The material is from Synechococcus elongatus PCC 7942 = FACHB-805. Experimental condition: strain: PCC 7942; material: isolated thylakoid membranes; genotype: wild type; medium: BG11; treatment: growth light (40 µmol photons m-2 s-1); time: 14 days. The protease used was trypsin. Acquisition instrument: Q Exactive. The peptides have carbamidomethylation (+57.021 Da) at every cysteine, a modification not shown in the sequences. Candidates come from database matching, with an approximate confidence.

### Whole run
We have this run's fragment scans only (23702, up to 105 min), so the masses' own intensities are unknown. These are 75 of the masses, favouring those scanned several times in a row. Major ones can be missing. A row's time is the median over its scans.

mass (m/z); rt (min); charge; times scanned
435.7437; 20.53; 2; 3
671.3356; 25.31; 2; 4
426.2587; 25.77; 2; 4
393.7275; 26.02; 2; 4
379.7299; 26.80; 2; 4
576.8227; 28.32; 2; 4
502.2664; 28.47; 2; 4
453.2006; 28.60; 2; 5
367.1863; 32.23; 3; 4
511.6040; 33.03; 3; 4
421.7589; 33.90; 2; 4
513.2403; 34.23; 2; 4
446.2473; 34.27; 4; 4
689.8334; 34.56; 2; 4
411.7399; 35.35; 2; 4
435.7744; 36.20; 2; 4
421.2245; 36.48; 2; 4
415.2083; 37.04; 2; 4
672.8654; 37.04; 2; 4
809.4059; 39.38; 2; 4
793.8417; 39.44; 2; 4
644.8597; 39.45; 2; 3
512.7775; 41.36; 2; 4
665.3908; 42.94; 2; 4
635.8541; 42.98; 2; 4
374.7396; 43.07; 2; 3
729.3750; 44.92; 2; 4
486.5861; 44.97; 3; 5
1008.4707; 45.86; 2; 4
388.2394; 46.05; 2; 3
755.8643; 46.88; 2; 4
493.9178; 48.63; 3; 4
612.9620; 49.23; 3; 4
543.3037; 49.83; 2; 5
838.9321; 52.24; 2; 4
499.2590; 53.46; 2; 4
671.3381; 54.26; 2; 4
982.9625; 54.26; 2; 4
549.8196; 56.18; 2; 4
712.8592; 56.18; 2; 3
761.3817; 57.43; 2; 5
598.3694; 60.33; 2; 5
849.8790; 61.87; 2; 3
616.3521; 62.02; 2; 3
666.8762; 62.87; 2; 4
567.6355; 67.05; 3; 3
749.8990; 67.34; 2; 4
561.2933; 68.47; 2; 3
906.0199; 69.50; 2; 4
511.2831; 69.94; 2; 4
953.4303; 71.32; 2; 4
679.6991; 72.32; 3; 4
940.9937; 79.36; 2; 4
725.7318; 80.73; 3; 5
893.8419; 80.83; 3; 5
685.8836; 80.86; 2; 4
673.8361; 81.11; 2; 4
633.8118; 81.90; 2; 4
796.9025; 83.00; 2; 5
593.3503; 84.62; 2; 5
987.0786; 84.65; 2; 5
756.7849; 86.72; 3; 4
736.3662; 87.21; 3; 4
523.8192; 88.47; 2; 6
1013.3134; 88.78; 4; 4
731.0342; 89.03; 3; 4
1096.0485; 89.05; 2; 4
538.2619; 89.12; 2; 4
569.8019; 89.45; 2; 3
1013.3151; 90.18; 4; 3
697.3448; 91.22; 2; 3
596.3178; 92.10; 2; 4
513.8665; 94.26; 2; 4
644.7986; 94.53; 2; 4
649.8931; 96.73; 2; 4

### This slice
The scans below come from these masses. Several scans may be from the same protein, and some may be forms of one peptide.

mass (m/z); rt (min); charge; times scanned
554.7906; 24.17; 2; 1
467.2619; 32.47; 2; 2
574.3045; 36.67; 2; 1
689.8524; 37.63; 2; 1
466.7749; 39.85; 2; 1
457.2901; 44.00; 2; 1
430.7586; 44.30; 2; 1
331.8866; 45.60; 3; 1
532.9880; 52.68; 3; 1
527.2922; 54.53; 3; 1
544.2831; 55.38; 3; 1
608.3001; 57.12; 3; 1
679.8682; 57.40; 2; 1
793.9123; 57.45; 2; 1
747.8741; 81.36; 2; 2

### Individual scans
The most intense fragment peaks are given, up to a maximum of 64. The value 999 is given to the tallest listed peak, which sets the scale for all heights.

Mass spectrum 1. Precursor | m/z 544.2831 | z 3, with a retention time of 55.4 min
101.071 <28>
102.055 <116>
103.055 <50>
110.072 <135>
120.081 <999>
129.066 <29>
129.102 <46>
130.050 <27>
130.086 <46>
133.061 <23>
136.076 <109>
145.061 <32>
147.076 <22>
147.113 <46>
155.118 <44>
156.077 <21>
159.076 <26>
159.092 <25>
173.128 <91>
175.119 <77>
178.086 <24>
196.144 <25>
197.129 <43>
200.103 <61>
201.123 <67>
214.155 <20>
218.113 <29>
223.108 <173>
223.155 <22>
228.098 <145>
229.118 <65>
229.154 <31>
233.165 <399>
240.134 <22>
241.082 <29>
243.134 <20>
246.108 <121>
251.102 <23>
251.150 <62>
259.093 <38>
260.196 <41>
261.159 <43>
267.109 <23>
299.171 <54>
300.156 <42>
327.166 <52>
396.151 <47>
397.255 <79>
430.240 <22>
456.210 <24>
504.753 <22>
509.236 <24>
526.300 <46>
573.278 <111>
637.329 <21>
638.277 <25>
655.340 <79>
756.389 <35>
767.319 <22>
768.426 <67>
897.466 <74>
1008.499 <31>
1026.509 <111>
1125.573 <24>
Top candidate: FISGTVEEIEEHLK
How sure: near certain
Protein: ANL58 (Synpcc7942_B2655, Q8KUT3)
Ions assigned: 102.055 is immonium E | 110.072 is immonium H | 120.081 is immonium F | 129.102 is y1-H2O | 130.086 is y1-NH3 | 145.061 is internal SG | 147.113 is y1 | 159.076 is internal GT | 173.128 is internal IS-CO | 201.123 is internal IS | 223.155 is internal HL-CO | 228.098 is internal SGT-H2O | 229.118 is internal VE | 233.165 is a2 | 241.082 is internal EE-H2O | 243.134 is internal EI | 246.108 is internal SGT | 251.150 is internal HL | 259.093 is internal EE | 260.196 is y2 | 261.159 is b2 | 267.109 is internal EH | 396.151 is internal EEH | 397.255 is y3 | 504.753 is y8-H2O++ | 509.236 is internal IEEH | 526.300 is y4 | 637.329 is y5-H2O | 655.340 is y5 | 768.426 is y6 | 897.466 is y7 | 1008.499 is y8-H2O | 1026.509 is y8 | 1125.573 is y9

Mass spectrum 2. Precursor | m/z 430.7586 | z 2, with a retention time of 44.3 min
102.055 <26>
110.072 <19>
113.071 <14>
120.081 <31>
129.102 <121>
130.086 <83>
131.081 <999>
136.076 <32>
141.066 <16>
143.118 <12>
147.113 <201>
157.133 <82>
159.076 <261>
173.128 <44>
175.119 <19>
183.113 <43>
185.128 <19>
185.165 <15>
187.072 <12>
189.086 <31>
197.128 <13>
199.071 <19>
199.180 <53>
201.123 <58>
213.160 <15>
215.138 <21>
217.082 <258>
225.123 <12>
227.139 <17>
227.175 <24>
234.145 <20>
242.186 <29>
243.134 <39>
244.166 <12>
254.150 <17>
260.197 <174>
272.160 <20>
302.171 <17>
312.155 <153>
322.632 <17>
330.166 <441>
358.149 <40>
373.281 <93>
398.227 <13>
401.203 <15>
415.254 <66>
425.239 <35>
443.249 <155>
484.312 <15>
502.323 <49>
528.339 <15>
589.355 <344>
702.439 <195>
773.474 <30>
Top candidate: SAISELIK
How sure: near certain
Protein: ANL58 (Synpcc7942_B2655, Q8KUT3)
Ions assigned: 102.055 is immonium E | 129.102 is y1-H2O | 130.086 is y1-NH3 | 131.081 is a2 | 141.066 is b2-H2O | 147.113 is y1 | 157.133 is internal AI-CO | 159.076 is b2 | 173.128 is internal IS-CO | 183.113 is internal IS-H2O | 185.128 is internal AI | 189.086 is internal SE-CO | 199.071 is internal SE-H2O | 199.180 is internal LI-CO | 201.123 is internal IS | 215.138 is internal EL-CO | 217.082 is internal SE | 225.123 is internal EL-H2O | 227.175 is internal LI | 242.186 is y2-H2O | 243.134 is internal EL | 244.166 is a3 | 254.150 is b3-H2O | 260.197 is y2 | 272.160 is b3 | 312.155 is internal ISE-H2O | 330.166 is internal ISE | 373.281 is y3 | 401.203 is internal AISE | 443.249 is internal ISEL | 484.312 is y4-H2O | 502.323 is y4 | 589.355 is y5 | 702.439 is y6 | 773.474 is y7

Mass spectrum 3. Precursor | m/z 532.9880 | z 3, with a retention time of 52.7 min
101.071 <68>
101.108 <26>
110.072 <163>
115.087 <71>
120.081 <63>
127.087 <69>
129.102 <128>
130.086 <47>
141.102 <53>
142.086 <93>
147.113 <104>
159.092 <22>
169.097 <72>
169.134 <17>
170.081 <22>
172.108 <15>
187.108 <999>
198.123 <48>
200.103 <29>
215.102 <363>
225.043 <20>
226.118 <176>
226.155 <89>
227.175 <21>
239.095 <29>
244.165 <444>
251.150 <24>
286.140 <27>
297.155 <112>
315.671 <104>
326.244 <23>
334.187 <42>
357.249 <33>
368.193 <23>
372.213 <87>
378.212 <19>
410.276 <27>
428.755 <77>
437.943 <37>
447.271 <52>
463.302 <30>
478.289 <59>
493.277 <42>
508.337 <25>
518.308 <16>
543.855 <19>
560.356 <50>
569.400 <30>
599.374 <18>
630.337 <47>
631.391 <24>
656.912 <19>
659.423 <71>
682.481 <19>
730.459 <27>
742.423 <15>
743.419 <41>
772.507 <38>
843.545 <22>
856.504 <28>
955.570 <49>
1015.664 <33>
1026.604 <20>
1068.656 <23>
Top candidate: DVAPQAPVHILVIPK
How sure: near certain
Protein: Uncharacterized HIT-like protein Synpcc7942_1390 (Synpcc7942_1390, P32084)
Ions assigned: 101.071 is immonium Q | 101.108 is immonium K | 110.072 is immonium H | 129.102 is y1-H2O | 130.086 is y1-NH3 | 141.102 is internal AP-CO | 147.113 is y1 | 169.097 is internal AP | 172.108 is internal QA-CO | 187.108 is a2 | 198.123 is internal PQ-CO | 200.103 is internal QA | 215.102 is b2 | 226.118 is internal PQ | 226.155 is y2-H2O | 227.175 is internal IL | 244.165 is y2 | 251.150 is internal HI | 286.140 is b3 | 297.155 is internal APQ | 326.244 is internal ILV | 334.187 is internal PVH | 357.249 is y3 | 368.193 is internal APQA | 410.276 is y7++ | 437.943 is y12+++ | 447.271 is internal PVHI | 463.302 is internal VHIL | 493.277 is internal PQAPV | 508.337 is y9++ | 543.855 is y10++ | 560.356 is internal PVHIL | 569.400 is y5 | 599.374 is y11-NH3++ | 630.337 is internal PQAPVH | 659.423 is internal PVHILV | 682.481 is y6 | 1015.664 is y9

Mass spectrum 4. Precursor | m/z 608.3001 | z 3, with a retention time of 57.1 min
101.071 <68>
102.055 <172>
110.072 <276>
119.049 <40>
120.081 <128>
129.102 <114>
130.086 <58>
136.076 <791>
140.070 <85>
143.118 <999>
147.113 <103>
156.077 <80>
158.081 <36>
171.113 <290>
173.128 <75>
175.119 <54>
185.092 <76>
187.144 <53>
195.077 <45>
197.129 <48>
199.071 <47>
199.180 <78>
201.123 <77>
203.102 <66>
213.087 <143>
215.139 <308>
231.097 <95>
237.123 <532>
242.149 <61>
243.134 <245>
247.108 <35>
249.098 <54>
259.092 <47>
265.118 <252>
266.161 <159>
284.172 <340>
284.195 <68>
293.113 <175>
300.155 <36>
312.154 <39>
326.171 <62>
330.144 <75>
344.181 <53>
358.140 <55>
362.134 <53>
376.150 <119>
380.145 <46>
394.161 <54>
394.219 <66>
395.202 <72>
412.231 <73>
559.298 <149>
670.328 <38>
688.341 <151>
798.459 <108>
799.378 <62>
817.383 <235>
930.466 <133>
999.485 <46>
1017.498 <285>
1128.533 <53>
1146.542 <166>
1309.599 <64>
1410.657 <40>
Top candidate: GLIETYESLEEFQHK
How sure: near certain
Protein: ANL58 (Synpcc7942_B2655, Q8KUT3)
Ions assigned: 101.071 is immonium Q | 102.055 is immonium E | 110.072 is immonium H | 120.081 is immonium F | 129.102 is y1-H2O | 130.086 is y1-NH3 | 136.076 is immonium Y | 143.118 is a2 | 147.113 is y1 | 171.113 is b2 | 173.128 is internal SL-CO | 201.123 is internal SL | 203.102 is internal ET-CO | 213.087 is internal ET-H2O | 215.139 is internal IE-CO | 231.097 is internal ET | 237.123 is internal TY-CO | 243.134 is internal IE | 247.108 is internal TY-H2O | 259.092 is internal EE | 265.118 is internal TY | 266.161 is y2-H2O | 284.172 is y2 | 284.195 is b3 | 293.113 is internal YE | 326.171 is internal IET-H2O | 344.181 is internal IET | 362.134 is internal YES-H2O | 376.150 is internal ETY-H2O | 380.145 is internal YES | 394.161 is internal ETY | 394.219 is y3-H2O | 395.202 is y3-NH3 | 412.231 is y3 | 559.298 is y4 | 670.328 is y5-H2O | 688.341 is y5 | 799.378 is y6-H2O | 817.383 is y6 | 930.466 is y7 | 999.485 is y8-H2O | 1017.498 is y8 | 1128.533 is y9-H2O | 1146.542 is y9 | 1309.599 is y10 | 1410.657 is y11

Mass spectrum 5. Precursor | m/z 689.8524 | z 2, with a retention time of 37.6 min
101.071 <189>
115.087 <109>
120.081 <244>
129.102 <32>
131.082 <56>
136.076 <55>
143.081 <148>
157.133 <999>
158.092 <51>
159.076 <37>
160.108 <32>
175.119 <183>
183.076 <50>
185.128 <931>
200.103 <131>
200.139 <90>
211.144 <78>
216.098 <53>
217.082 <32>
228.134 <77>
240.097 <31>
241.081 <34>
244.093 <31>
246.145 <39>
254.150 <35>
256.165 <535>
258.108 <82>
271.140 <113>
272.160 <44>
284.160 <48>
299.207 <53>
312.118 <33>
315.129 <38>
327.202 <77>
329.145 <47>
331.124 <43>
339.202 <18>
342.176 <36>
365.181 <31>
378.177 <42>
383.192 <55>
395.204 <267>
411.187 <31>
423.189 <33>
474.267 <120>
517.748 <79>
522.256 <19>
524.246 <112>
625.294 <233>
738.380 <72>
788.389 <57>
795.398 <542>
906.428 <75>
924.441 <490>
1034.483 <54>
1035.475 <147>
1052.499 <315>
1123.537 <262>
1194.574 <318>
Top candidate: AIAAQEGLTEGYR
How sure: near certain
Protein: Uncharacterized HIT-like protein Synpcc7942_1390 (Synpcc7942_1390, P32084)
Ions assigned: 101.071 is immonium Q | 115.087 is internal AA-CO | 136.076 is immonium Y | 143.081 is internal AA | 157.133 is a2 | 158.092 is y1-NH3 | 175.119 is y1 | 185.128 is b2 | 200.103 is internal AQ | 240.097 is internal QE-H2O | 254.150 is internal GLT-H2O | 256.165 is b3 | 258.108 is internal QE | 271.140 is internal AAQ | 272.160 is internal GLT | 299.207 is a4 | 315.129 is internal QEG | 327.202 is b4 | 329.145 is internal AQE | 378.177 is y3-NH3 | 395.204 is y3 | 517.748 is y9-H2O++ | 524.246 is y4 | 625.294 is y5 | 738.380 is y6 | 795.398 is y7 | 906.428 is y8-H2O | 924.441 is y8 | 1034.483 is y9-H2O | 1035.475 is y9-NH3 | 1052.499 is y9 | 1123.537 is y10 | 1194.574 is y11

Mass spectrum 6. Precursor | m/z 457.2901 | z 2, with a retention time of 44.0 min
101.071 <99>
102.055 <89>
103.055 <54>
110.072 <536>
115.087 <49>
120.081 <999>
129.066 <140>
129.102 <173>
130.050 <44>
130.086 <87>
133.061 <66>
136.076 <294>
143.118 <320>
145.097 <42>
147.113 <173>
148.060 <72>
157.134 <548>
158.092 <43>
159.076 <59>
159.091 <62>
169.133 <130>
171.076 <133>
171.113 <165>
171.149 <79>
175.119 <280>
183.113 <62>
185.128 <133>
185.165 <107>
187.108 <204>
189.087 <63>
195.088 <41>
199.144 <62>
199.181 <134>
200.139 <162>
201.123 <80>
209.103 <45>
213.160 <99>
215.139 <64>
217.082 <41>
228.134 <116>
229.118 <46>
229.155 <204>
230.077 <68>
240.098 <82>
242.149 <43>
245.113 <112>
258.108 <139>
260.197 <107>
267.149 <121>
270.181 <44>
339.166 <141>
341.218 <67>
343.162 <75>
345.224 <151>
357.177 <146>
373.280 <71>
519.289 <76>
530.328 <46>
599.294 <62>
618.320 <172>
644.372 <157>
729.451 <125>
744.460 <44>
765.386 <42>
Top candidate: ALEQVLLK
How sure: very likely
Protein: dTDP-glucose 4,6-dehydratase (Synpcc7942_2100, Q31LD9)
Ions assigned: 101.071 is immonium Q | 102.055 is immonium E | 129.102 is y1-H2O | 130.086 is y1-NH3 | 147.113 is y1 | 157.134 is a2 | 185.128 is b2 | 260.197 is y2 | 373.280 is y3 | 729.451 is y6

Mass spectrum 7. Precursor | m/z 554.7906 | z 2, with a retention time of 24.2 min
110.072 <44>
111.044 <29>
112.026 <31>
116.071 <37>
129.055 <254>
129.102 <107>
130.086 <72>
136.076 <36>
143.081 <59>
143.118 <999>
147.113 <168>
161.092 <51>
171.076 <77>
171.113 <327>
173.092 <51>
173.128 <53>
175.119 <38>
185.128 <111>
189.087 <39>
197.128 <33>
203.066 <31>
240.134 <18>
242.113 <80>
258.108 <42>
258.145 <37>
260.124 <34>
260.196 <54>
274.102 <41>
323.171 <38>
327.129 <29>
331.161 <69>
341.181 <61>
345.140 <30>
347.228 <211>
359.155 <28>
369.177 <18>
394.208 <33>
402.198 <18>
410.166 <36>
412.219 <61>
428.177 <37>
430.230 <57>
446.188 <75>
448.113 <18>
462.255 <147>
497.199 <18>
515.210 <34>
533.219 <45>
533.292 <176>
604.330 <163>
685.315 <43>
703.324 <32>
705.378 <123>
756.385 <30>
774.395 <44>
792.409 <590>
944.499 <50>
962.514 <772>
Top candidate: not identified

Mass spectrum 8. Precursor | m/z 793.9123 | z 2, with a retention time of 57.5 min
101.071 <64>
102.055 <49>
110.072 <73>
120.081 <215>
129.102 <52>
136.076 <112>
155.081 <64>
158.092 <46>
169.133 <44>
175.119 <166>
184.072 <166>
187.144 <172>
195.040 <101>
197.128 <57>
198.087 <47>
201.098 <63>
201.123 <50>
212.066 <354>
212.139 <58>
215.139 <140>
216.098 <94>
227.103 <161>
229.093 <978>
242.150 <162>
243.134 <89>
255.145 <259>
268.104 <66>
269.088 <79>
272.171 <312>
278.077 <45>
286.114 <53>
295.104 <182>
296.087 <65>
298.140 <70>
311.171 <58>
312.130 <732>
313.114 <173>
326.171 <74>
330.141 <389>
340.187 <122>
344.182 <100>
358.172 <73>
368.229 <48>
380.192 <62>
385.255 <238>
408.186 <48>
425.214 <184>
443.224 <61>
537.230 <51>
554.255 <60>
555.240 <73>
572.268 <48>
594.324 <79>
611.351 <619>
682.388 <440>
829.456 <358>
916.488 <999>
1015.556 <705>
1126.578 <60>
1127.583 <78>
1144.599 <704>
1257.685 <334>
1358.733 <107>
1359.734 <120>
Top candidate: NNTLEVSFAPELPR
How sure: near certain
Protein: ANL58 (Synpcc7942_B2655, Q8KUT3)
Ions assigned: 102.055 is immonium E | 120.081 is immonium F | 158.092 is y1-NH3 | 175.119 is y1 | 187.144 is internal TL-CO | 197.128 is internal TL-H2O | 198.087 is internal NT-H2O | 201.098 is a2 | 212.066 is b2-NH3 | 215.139 is internal TL | 216.098 is internal NT | 227.103 is internal PE | 229.093 is b2 | 243.134 is internal LE | 255.145 is y2-NH3 | 272.171 is y2 | 298.140 is internal APE | 312.130 is b3-H2O | 313.114 is b3-NH3 | 326.171 is internal TLE-H2O | 330.141 is b3 | 340.187 is internal PEL | 344.182 is internal TLE | 368.229 is y3-NH3 | 385.255 is y3 | 425.214 is b4-H2O | 443.224 is b4 | 554.255 is b5-H2O | 555.240 is b5-NH3 | 572.268 is b5 | 594.324 is y5-NH3 | 611.351 is y5 | 682.388 is y6 | 829.456 is y7 | 916.488 is y8 | 1015.556 is y9 | 1144.599 is y10 | 1257.685 is y11 | 1358.733 is y12 | 1359.734 is y12 isotope

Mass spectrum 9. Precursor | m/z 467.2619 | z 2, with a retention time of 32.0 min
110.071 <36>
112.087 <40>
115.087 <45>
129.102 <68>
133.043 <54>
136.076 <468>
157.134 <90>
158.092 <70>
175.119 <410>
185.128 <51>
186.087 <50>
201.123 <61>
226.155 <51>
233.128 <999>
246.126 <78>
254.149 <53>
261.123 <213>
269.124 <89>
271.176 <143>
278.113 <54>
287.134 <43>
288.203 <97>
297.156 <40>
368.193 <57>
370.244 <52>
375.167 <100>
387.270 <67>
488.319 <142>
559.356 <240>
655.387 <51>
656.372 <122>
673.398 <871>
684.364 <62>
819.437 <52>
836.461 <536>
Top candidate: PYNATVLR
How sure: near certain
Protein: ANL58 (Synpcc7942_B2655, Q8KUT3)
Ions assigned: 112.087 is immonium R-NH3 | 136.076 is immonium Y | 158.092 is y1-NH3 | 175.119 is y1 | 186.087 is internal NA | 201.123 is internal TV | 233.128 is a2 | 261.123 is b2 | 269.124 is internal NAT-H2O | 271.176 is y2-NH3 | 278.113 is internal YN | 287.134 is internal NAT | 288.203 is y2 | 370.244 is y3-NH3 | 375.167 is b3 | 387.270 is y3 | 488.319 is y4 | 559.356 is y5 | 655.387 is y6-H2O | 656.372 is y6-NH3 | 673.398 is y6 | 819.437 is y7-NH3 | 836.461 is y7

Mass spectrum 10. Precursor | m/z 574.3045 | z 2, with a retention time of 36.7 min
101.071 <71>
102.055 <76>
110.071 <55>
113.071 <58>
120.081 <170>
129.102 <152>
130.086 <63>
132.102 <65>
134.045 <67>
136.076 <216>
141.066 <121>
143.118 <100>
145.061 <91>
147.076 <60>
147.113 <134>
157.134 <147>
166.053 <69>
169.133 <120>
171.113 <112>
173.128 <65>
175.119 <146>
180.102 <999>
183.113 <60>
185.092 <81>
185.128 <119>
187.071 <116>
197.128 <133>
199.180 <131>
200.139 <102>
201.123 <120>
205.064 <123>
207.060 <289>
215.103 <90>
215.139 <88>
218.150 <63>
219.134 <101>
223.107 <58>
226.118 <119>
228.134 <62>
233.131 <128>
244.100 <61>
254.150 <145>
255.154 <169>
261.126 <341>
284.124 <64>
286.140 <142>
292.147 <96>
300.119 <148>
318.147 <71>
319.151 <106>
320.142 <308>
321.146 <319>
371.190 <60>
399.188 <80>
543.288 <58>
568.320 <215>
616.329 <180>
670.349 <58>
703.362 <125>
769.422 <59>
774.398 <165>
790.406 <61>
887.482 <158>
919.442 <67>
Top candidate: IM[+15.9949]IASPSDVAK
How sure: very likely
Protein: ANL58 (Synpcc7942_B2655, Q8KUT3)
Ions assigned: 129.102 is y1-H2O | 130.086 is y1-NH3 | 147.113 is y1 | 197.128 is b2-CH4SO | 200.139 is y2-H2O | 201.123 is y2-NH3 | 218.150 is y2 | 233.131 is a2 | 261.126 is b2 | 616.329 is y6 | 703.362 is y7 | 774.398 is y8 | 887.482 is y9

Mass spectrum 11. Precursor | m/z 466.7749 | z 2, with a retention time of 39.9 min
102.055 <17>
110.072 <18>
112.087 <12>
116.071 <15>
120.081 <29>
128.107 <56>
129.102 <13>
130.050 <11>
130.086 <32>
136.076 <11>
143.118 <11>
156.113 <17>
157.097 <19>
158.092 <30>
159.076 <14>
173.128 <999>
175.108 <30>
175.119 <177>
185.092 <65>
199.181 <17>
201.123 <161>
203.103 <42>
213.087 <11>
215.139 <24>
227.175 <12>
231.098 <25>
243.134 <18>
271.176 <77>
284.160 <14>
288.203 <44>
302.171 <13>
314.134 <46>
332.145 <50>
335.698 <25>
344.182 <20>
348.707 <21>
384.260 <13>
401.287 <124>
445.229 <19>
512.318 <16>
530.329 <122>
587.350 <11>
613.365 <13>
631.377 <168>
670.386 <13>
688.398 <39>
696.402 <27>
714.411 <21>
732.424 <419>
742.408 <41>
Top candidate: SLTTEIIR
How sure: near certain
Protein: Large ribosomal subunit protein bL17 (rplQ, Q31L31)
Ions assigned: 102.055 is immonium E | 112.087 is immonium R-NH3 | 158.092 is y1-NH3 | 173.128 is a2 | 175.108 is internal TT-CO | 175.119 is y1 | 185.092 is internal TT-H2O | 199.181 is internal II-CO | 201.123 is b2 | 203.103 is internal TT | 213.087 is internal TE-H2O | 215.139 is internal LT | 227.175 is internal II | 231.098 is internal TE | 243.134 is internal EI | 271.176 is y2-NH3 | 284.160 is b3-H2O | 288.203 is y2 | 302.171 is b3 | 314.134 is internal TTE-H2O | 332.145 is internal TTE | 344.182 is internal TEI | 384.260 is y3-NH3 | 401.287 is y3 | 445.229 is internal LTTE | 512.318 is y4-H2O | 530.329 is y4 | 613.365 is y5-H2O | 631.377 is y5 | 714.411 is y6-H2O | 732.424 is y6

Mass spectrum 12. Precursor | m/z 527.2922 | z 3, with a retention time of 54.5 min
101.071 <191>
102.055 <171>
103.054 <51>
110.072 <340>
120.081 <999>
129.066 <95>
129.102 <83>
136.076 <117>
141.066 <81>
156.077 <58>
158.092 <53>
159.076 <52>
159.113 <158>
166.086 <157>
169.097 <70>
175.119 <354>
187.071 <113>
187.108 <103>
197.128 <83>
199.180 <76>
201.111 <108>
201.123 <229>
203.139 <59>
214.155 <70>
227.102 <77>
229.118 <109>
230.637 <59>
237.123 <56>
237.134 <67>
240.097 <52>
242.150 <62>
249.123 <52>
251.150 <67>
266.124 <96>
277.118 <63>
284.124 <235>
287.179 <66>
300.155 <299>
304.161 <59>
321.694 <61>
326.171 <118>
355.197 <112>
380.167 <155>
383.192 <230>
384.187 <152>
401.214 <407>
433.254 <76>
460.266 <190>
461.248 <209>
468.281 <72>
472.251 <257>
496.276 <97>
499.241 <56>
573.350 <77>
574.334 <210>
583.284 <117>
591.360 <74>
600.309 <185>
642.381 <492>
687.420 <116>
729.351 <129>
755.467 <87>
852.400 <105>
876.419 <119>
Top candidate: QLVHLLFEQAPER
How sure: near certain
Protein: Large ribosomal subunit protein bL17 (rplQ, Q31L31)
Ions assigned: 101.071 is a1 | 102.055 is immonium E | 110.072 is immonium H | 120.081 is immonium F | 158.092 is y1-NH3 | 169.097 is internal AP | 175.119 is y1 | 201.111 is y3++ | 214.155 is a2 | 227.102 is internal PE | 230.637 is b4-H2O++ | 237.134 is internal VH | 242.150 is b2 | 249.123 is internal FE-CO | 251.150 is internal HL | 277.118 is internal FE | 287.179 is b5-H2O++ | 304.161 is y2 | 384.187 is y3-NH3 | 401.214 is y3 | 460.266 is b4-H2O | 461.248 is b4-NH3 | 472.251 is y4 | 573.350 is b5-H2O | 574.334 is b5-NH3 | 583.284 is y5-NH3 | 591.360 is b5 | 600.309 is y5 | 687.420 is b6-NH3 | 729.351 is y6 | 876.419 is y7

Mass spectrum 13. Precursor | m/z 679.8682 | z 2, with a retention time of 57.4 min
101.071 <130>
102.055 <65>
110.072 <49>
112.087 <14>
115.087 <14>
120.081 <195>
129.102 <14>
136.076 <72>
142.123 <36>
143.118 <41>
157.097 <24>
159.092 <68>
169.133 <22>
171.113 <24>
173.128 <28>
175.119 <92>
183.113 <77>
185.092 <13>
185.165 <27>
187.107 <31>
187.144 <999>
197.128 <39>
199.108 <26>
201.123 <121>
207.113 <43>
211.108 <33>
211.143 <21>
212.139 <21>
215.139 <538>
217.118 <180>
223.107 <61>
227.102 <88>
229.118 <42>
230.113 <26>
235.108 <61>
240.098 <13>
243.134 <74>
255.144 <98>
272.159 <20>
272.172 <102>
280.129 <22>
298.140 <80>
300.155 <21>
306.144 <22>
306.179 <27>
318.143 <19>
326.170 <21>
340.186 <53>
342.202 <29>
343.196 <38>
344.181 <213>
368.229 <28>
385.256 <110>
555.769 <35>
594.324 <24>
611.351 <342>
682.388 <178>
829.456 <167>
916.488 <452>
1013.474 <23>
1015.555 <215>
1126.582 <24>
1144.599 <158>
Relative to scan 8, the neutral mass is about 228.09 Da lighter. Recurring here: scan 8's y2, y3, y5, y6, y7, y8, y9 and y10. Shifted by that mass: scan 8's b4 to 215.139 (b2 here), b5 to 344.181 (b3 here).
Top candidate: TLEVSFAPELPR
How sure: near certain
Protein: ANL58 (Synpcc7942_B2655, Q8KUT3)
Ions assigned: 102.055 is immonium E | 112.087 is immonium R-NH3 | 120.081 is immonium F | 175.119 is y1 | 187.107 is internal VS | 187.144 is a2 | 197.128 is b2-H2O | 199.108 is internal PE-CO | 201.123 is internal EV-CO | 207.113 is internal SF-CO | 211.108 is internal EV-H2O | 211.143 is internal LP | 215.139 is b2 | 227.102 is internal PE | 229.118 is internal EV | 235.108 is internal SF | 243.134 is internal LE | 255.144 is y2-NH3 | 272.172 is y2 | 280.129 is internal APE-H2O | 298.140 is internal APE | 306.144 is internal SFA | 326.170 is b3-H2O | 340.186 is internal PEL | 342.202 is internal LEV | 344.181 is b3 | 368.229 is y3-NH3 | 385.256 is y3 | 594.324 is y5-NH3 | 611.351 is y5 | 682.388 is y6 | 829.456 is y7 | 916.488 is y8 | 1015.555 is y9 | 1126.582 is y10-H2O | 1144.599 is y10

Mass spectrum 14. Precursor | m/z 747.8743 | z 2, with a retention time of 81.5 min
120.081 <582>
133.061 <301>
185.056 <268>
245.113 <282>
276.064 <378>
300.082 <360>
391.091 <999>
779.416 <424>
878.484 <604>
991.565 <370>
Top candidate: DCDLLVAVFWTR
How sure: very likely
Protein: ANL58 (Synpcc7942_B2655, Q8KUT3)
Ions assigned: 120.081 is immonium F | 276.064 is b2 | 391.091 is b3 | 779.416 is y6 | 878.484 is y7 | 991.565 is y8

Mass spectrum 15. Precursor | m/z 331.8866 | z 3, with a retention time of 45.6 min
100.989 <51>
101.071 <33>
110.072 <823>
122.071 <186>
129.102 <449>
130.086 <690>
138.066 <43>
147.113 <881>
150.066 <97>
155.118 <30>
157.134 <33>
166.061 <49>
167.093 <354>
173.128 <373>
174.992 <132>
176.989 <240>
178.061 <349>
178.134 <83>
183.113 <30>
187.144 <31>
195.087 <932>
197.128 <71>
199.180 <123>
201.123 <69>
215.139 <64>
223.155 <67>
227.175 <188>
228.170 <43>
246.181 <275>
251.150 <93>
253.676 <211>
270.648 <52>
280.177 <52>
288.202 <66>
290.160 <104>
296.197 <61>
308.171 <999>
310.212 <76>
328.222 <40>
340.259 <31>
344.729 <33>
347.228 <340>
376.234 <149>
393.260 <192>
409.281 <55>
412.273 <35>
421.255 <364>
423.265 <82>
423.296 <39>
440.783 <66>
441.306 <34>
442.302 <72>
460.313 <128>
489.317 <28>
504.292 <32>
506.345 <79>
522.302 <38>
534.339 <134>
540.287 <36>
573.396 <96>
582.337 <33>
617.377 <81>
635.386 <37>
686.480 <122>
Top candidate: LGHLLLTVK
How sure: near certain
Protein: Uncharacterized HIT-like protein Synpcc7942_1390 (Synpcc7942_1390, P32084)
Ions assigned: 110.072 is immonium H | 129.102 is y1-H2O | 130.086 is y1-NH3 | 147.113 is y1 | 167.093 is internal GH-CO | 173.128 is internal TV-CO | 183.113 is internal TV-H2O | 187.144 is internal LT-CO | 195.087 is internal GH | 197.128 is internal LT-H2O | 199.180 is internal LL-CO | 201.123 is internal TV | 215.139 is internal LT | 223.155 is internal HL-CO | 227.175 is internal LL | 228.170 is y2-H2O | 246.181 is y2 | 251.150 is internal HL | 280.177 is a3 | 290.160 is b3-H2O | 308.171 is b3 | 310.212 is internal LLT-H2O | 328.222 is internal LLT | 340.259 is internal LLL | 347.228 is y3 | 393.260 is a4 | 412.273 is y7++ | 421.255 is b4 | 440.783 is y8++ | 441.306 is internal LLLT | 442.302 is y4-H2O | 460.313 is y4 | 506.345 is a5 | 534.339 is b5 | 573.396 is y5 | 686.480 is y6

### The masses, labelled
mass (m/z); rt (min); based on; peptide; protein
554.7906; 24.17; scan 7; unlabelled; -
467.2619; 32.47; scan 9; PYNATVLR; ANL58 (Q8KUT3)
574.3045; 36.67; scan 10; IM[+15.9949]IASPSDVAK; ANL58 (Q8KUT3)
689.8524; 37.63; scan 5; AIAAQEGLTEGYR; Synpcc7942_1390
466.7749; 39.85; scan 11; SLTTEIIR; rplQ
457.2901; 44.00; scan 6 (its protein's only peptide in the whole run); ALEQVLLK; dTDP-glucose 4,6-dehydratase (Q31LD9) (rests on one peptide)
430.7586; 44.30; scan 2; SAISELIK; ANL58 (Q8KUT3)
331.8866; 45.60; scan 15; LGHLLLTVK; Synpcc7942_1390
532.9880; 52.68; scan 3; DVAPQAPVHILVIPK; Synpcc7942_1390
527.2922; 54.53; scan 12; QLVHLLFEQAPER; rplQ
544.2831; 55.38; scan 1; FISGTVEEIEEHLK; ANL58 (Q8KUT3)
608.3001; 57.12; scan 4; GLIETYESLEEFQHK; ANL58 (Q8KUT3)
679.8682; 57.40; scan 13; TLEVSFAPELPR; ANL58 (Q8KUT3)
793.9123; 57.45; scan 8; NNTLEVSFAPELPR; ANL58 (Q8KUT3)
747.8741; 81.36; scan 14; DCDLLVAVFWTR; ANL58 (Q8KUT3)

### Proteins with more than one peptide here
- Scans 1, 2, 4, 8, 9, 10, 13 and 14: 8 peptides of ANL58 (Synpcc7942_B2655, Q8KUT3). These scans cover residues 2-20, 72-83, 91-104, 142-156, 176-189 and 241-248 of its 278 residues.
- Scans 3, 5 and 15: 3 peptides of Uncharacterized HIT-like protein Synpcc7942_1390 (Synpcc7942_1390, P32084). These scans cover residues 31-45 and 62-83 of its 114 residues.
- Scans 11 and 12: 2 peptides of Large ribosomal subunit protein bL17 (rplQ, Q31L31). These scans cover residues 23-30 and 74-86 of its 116 residues.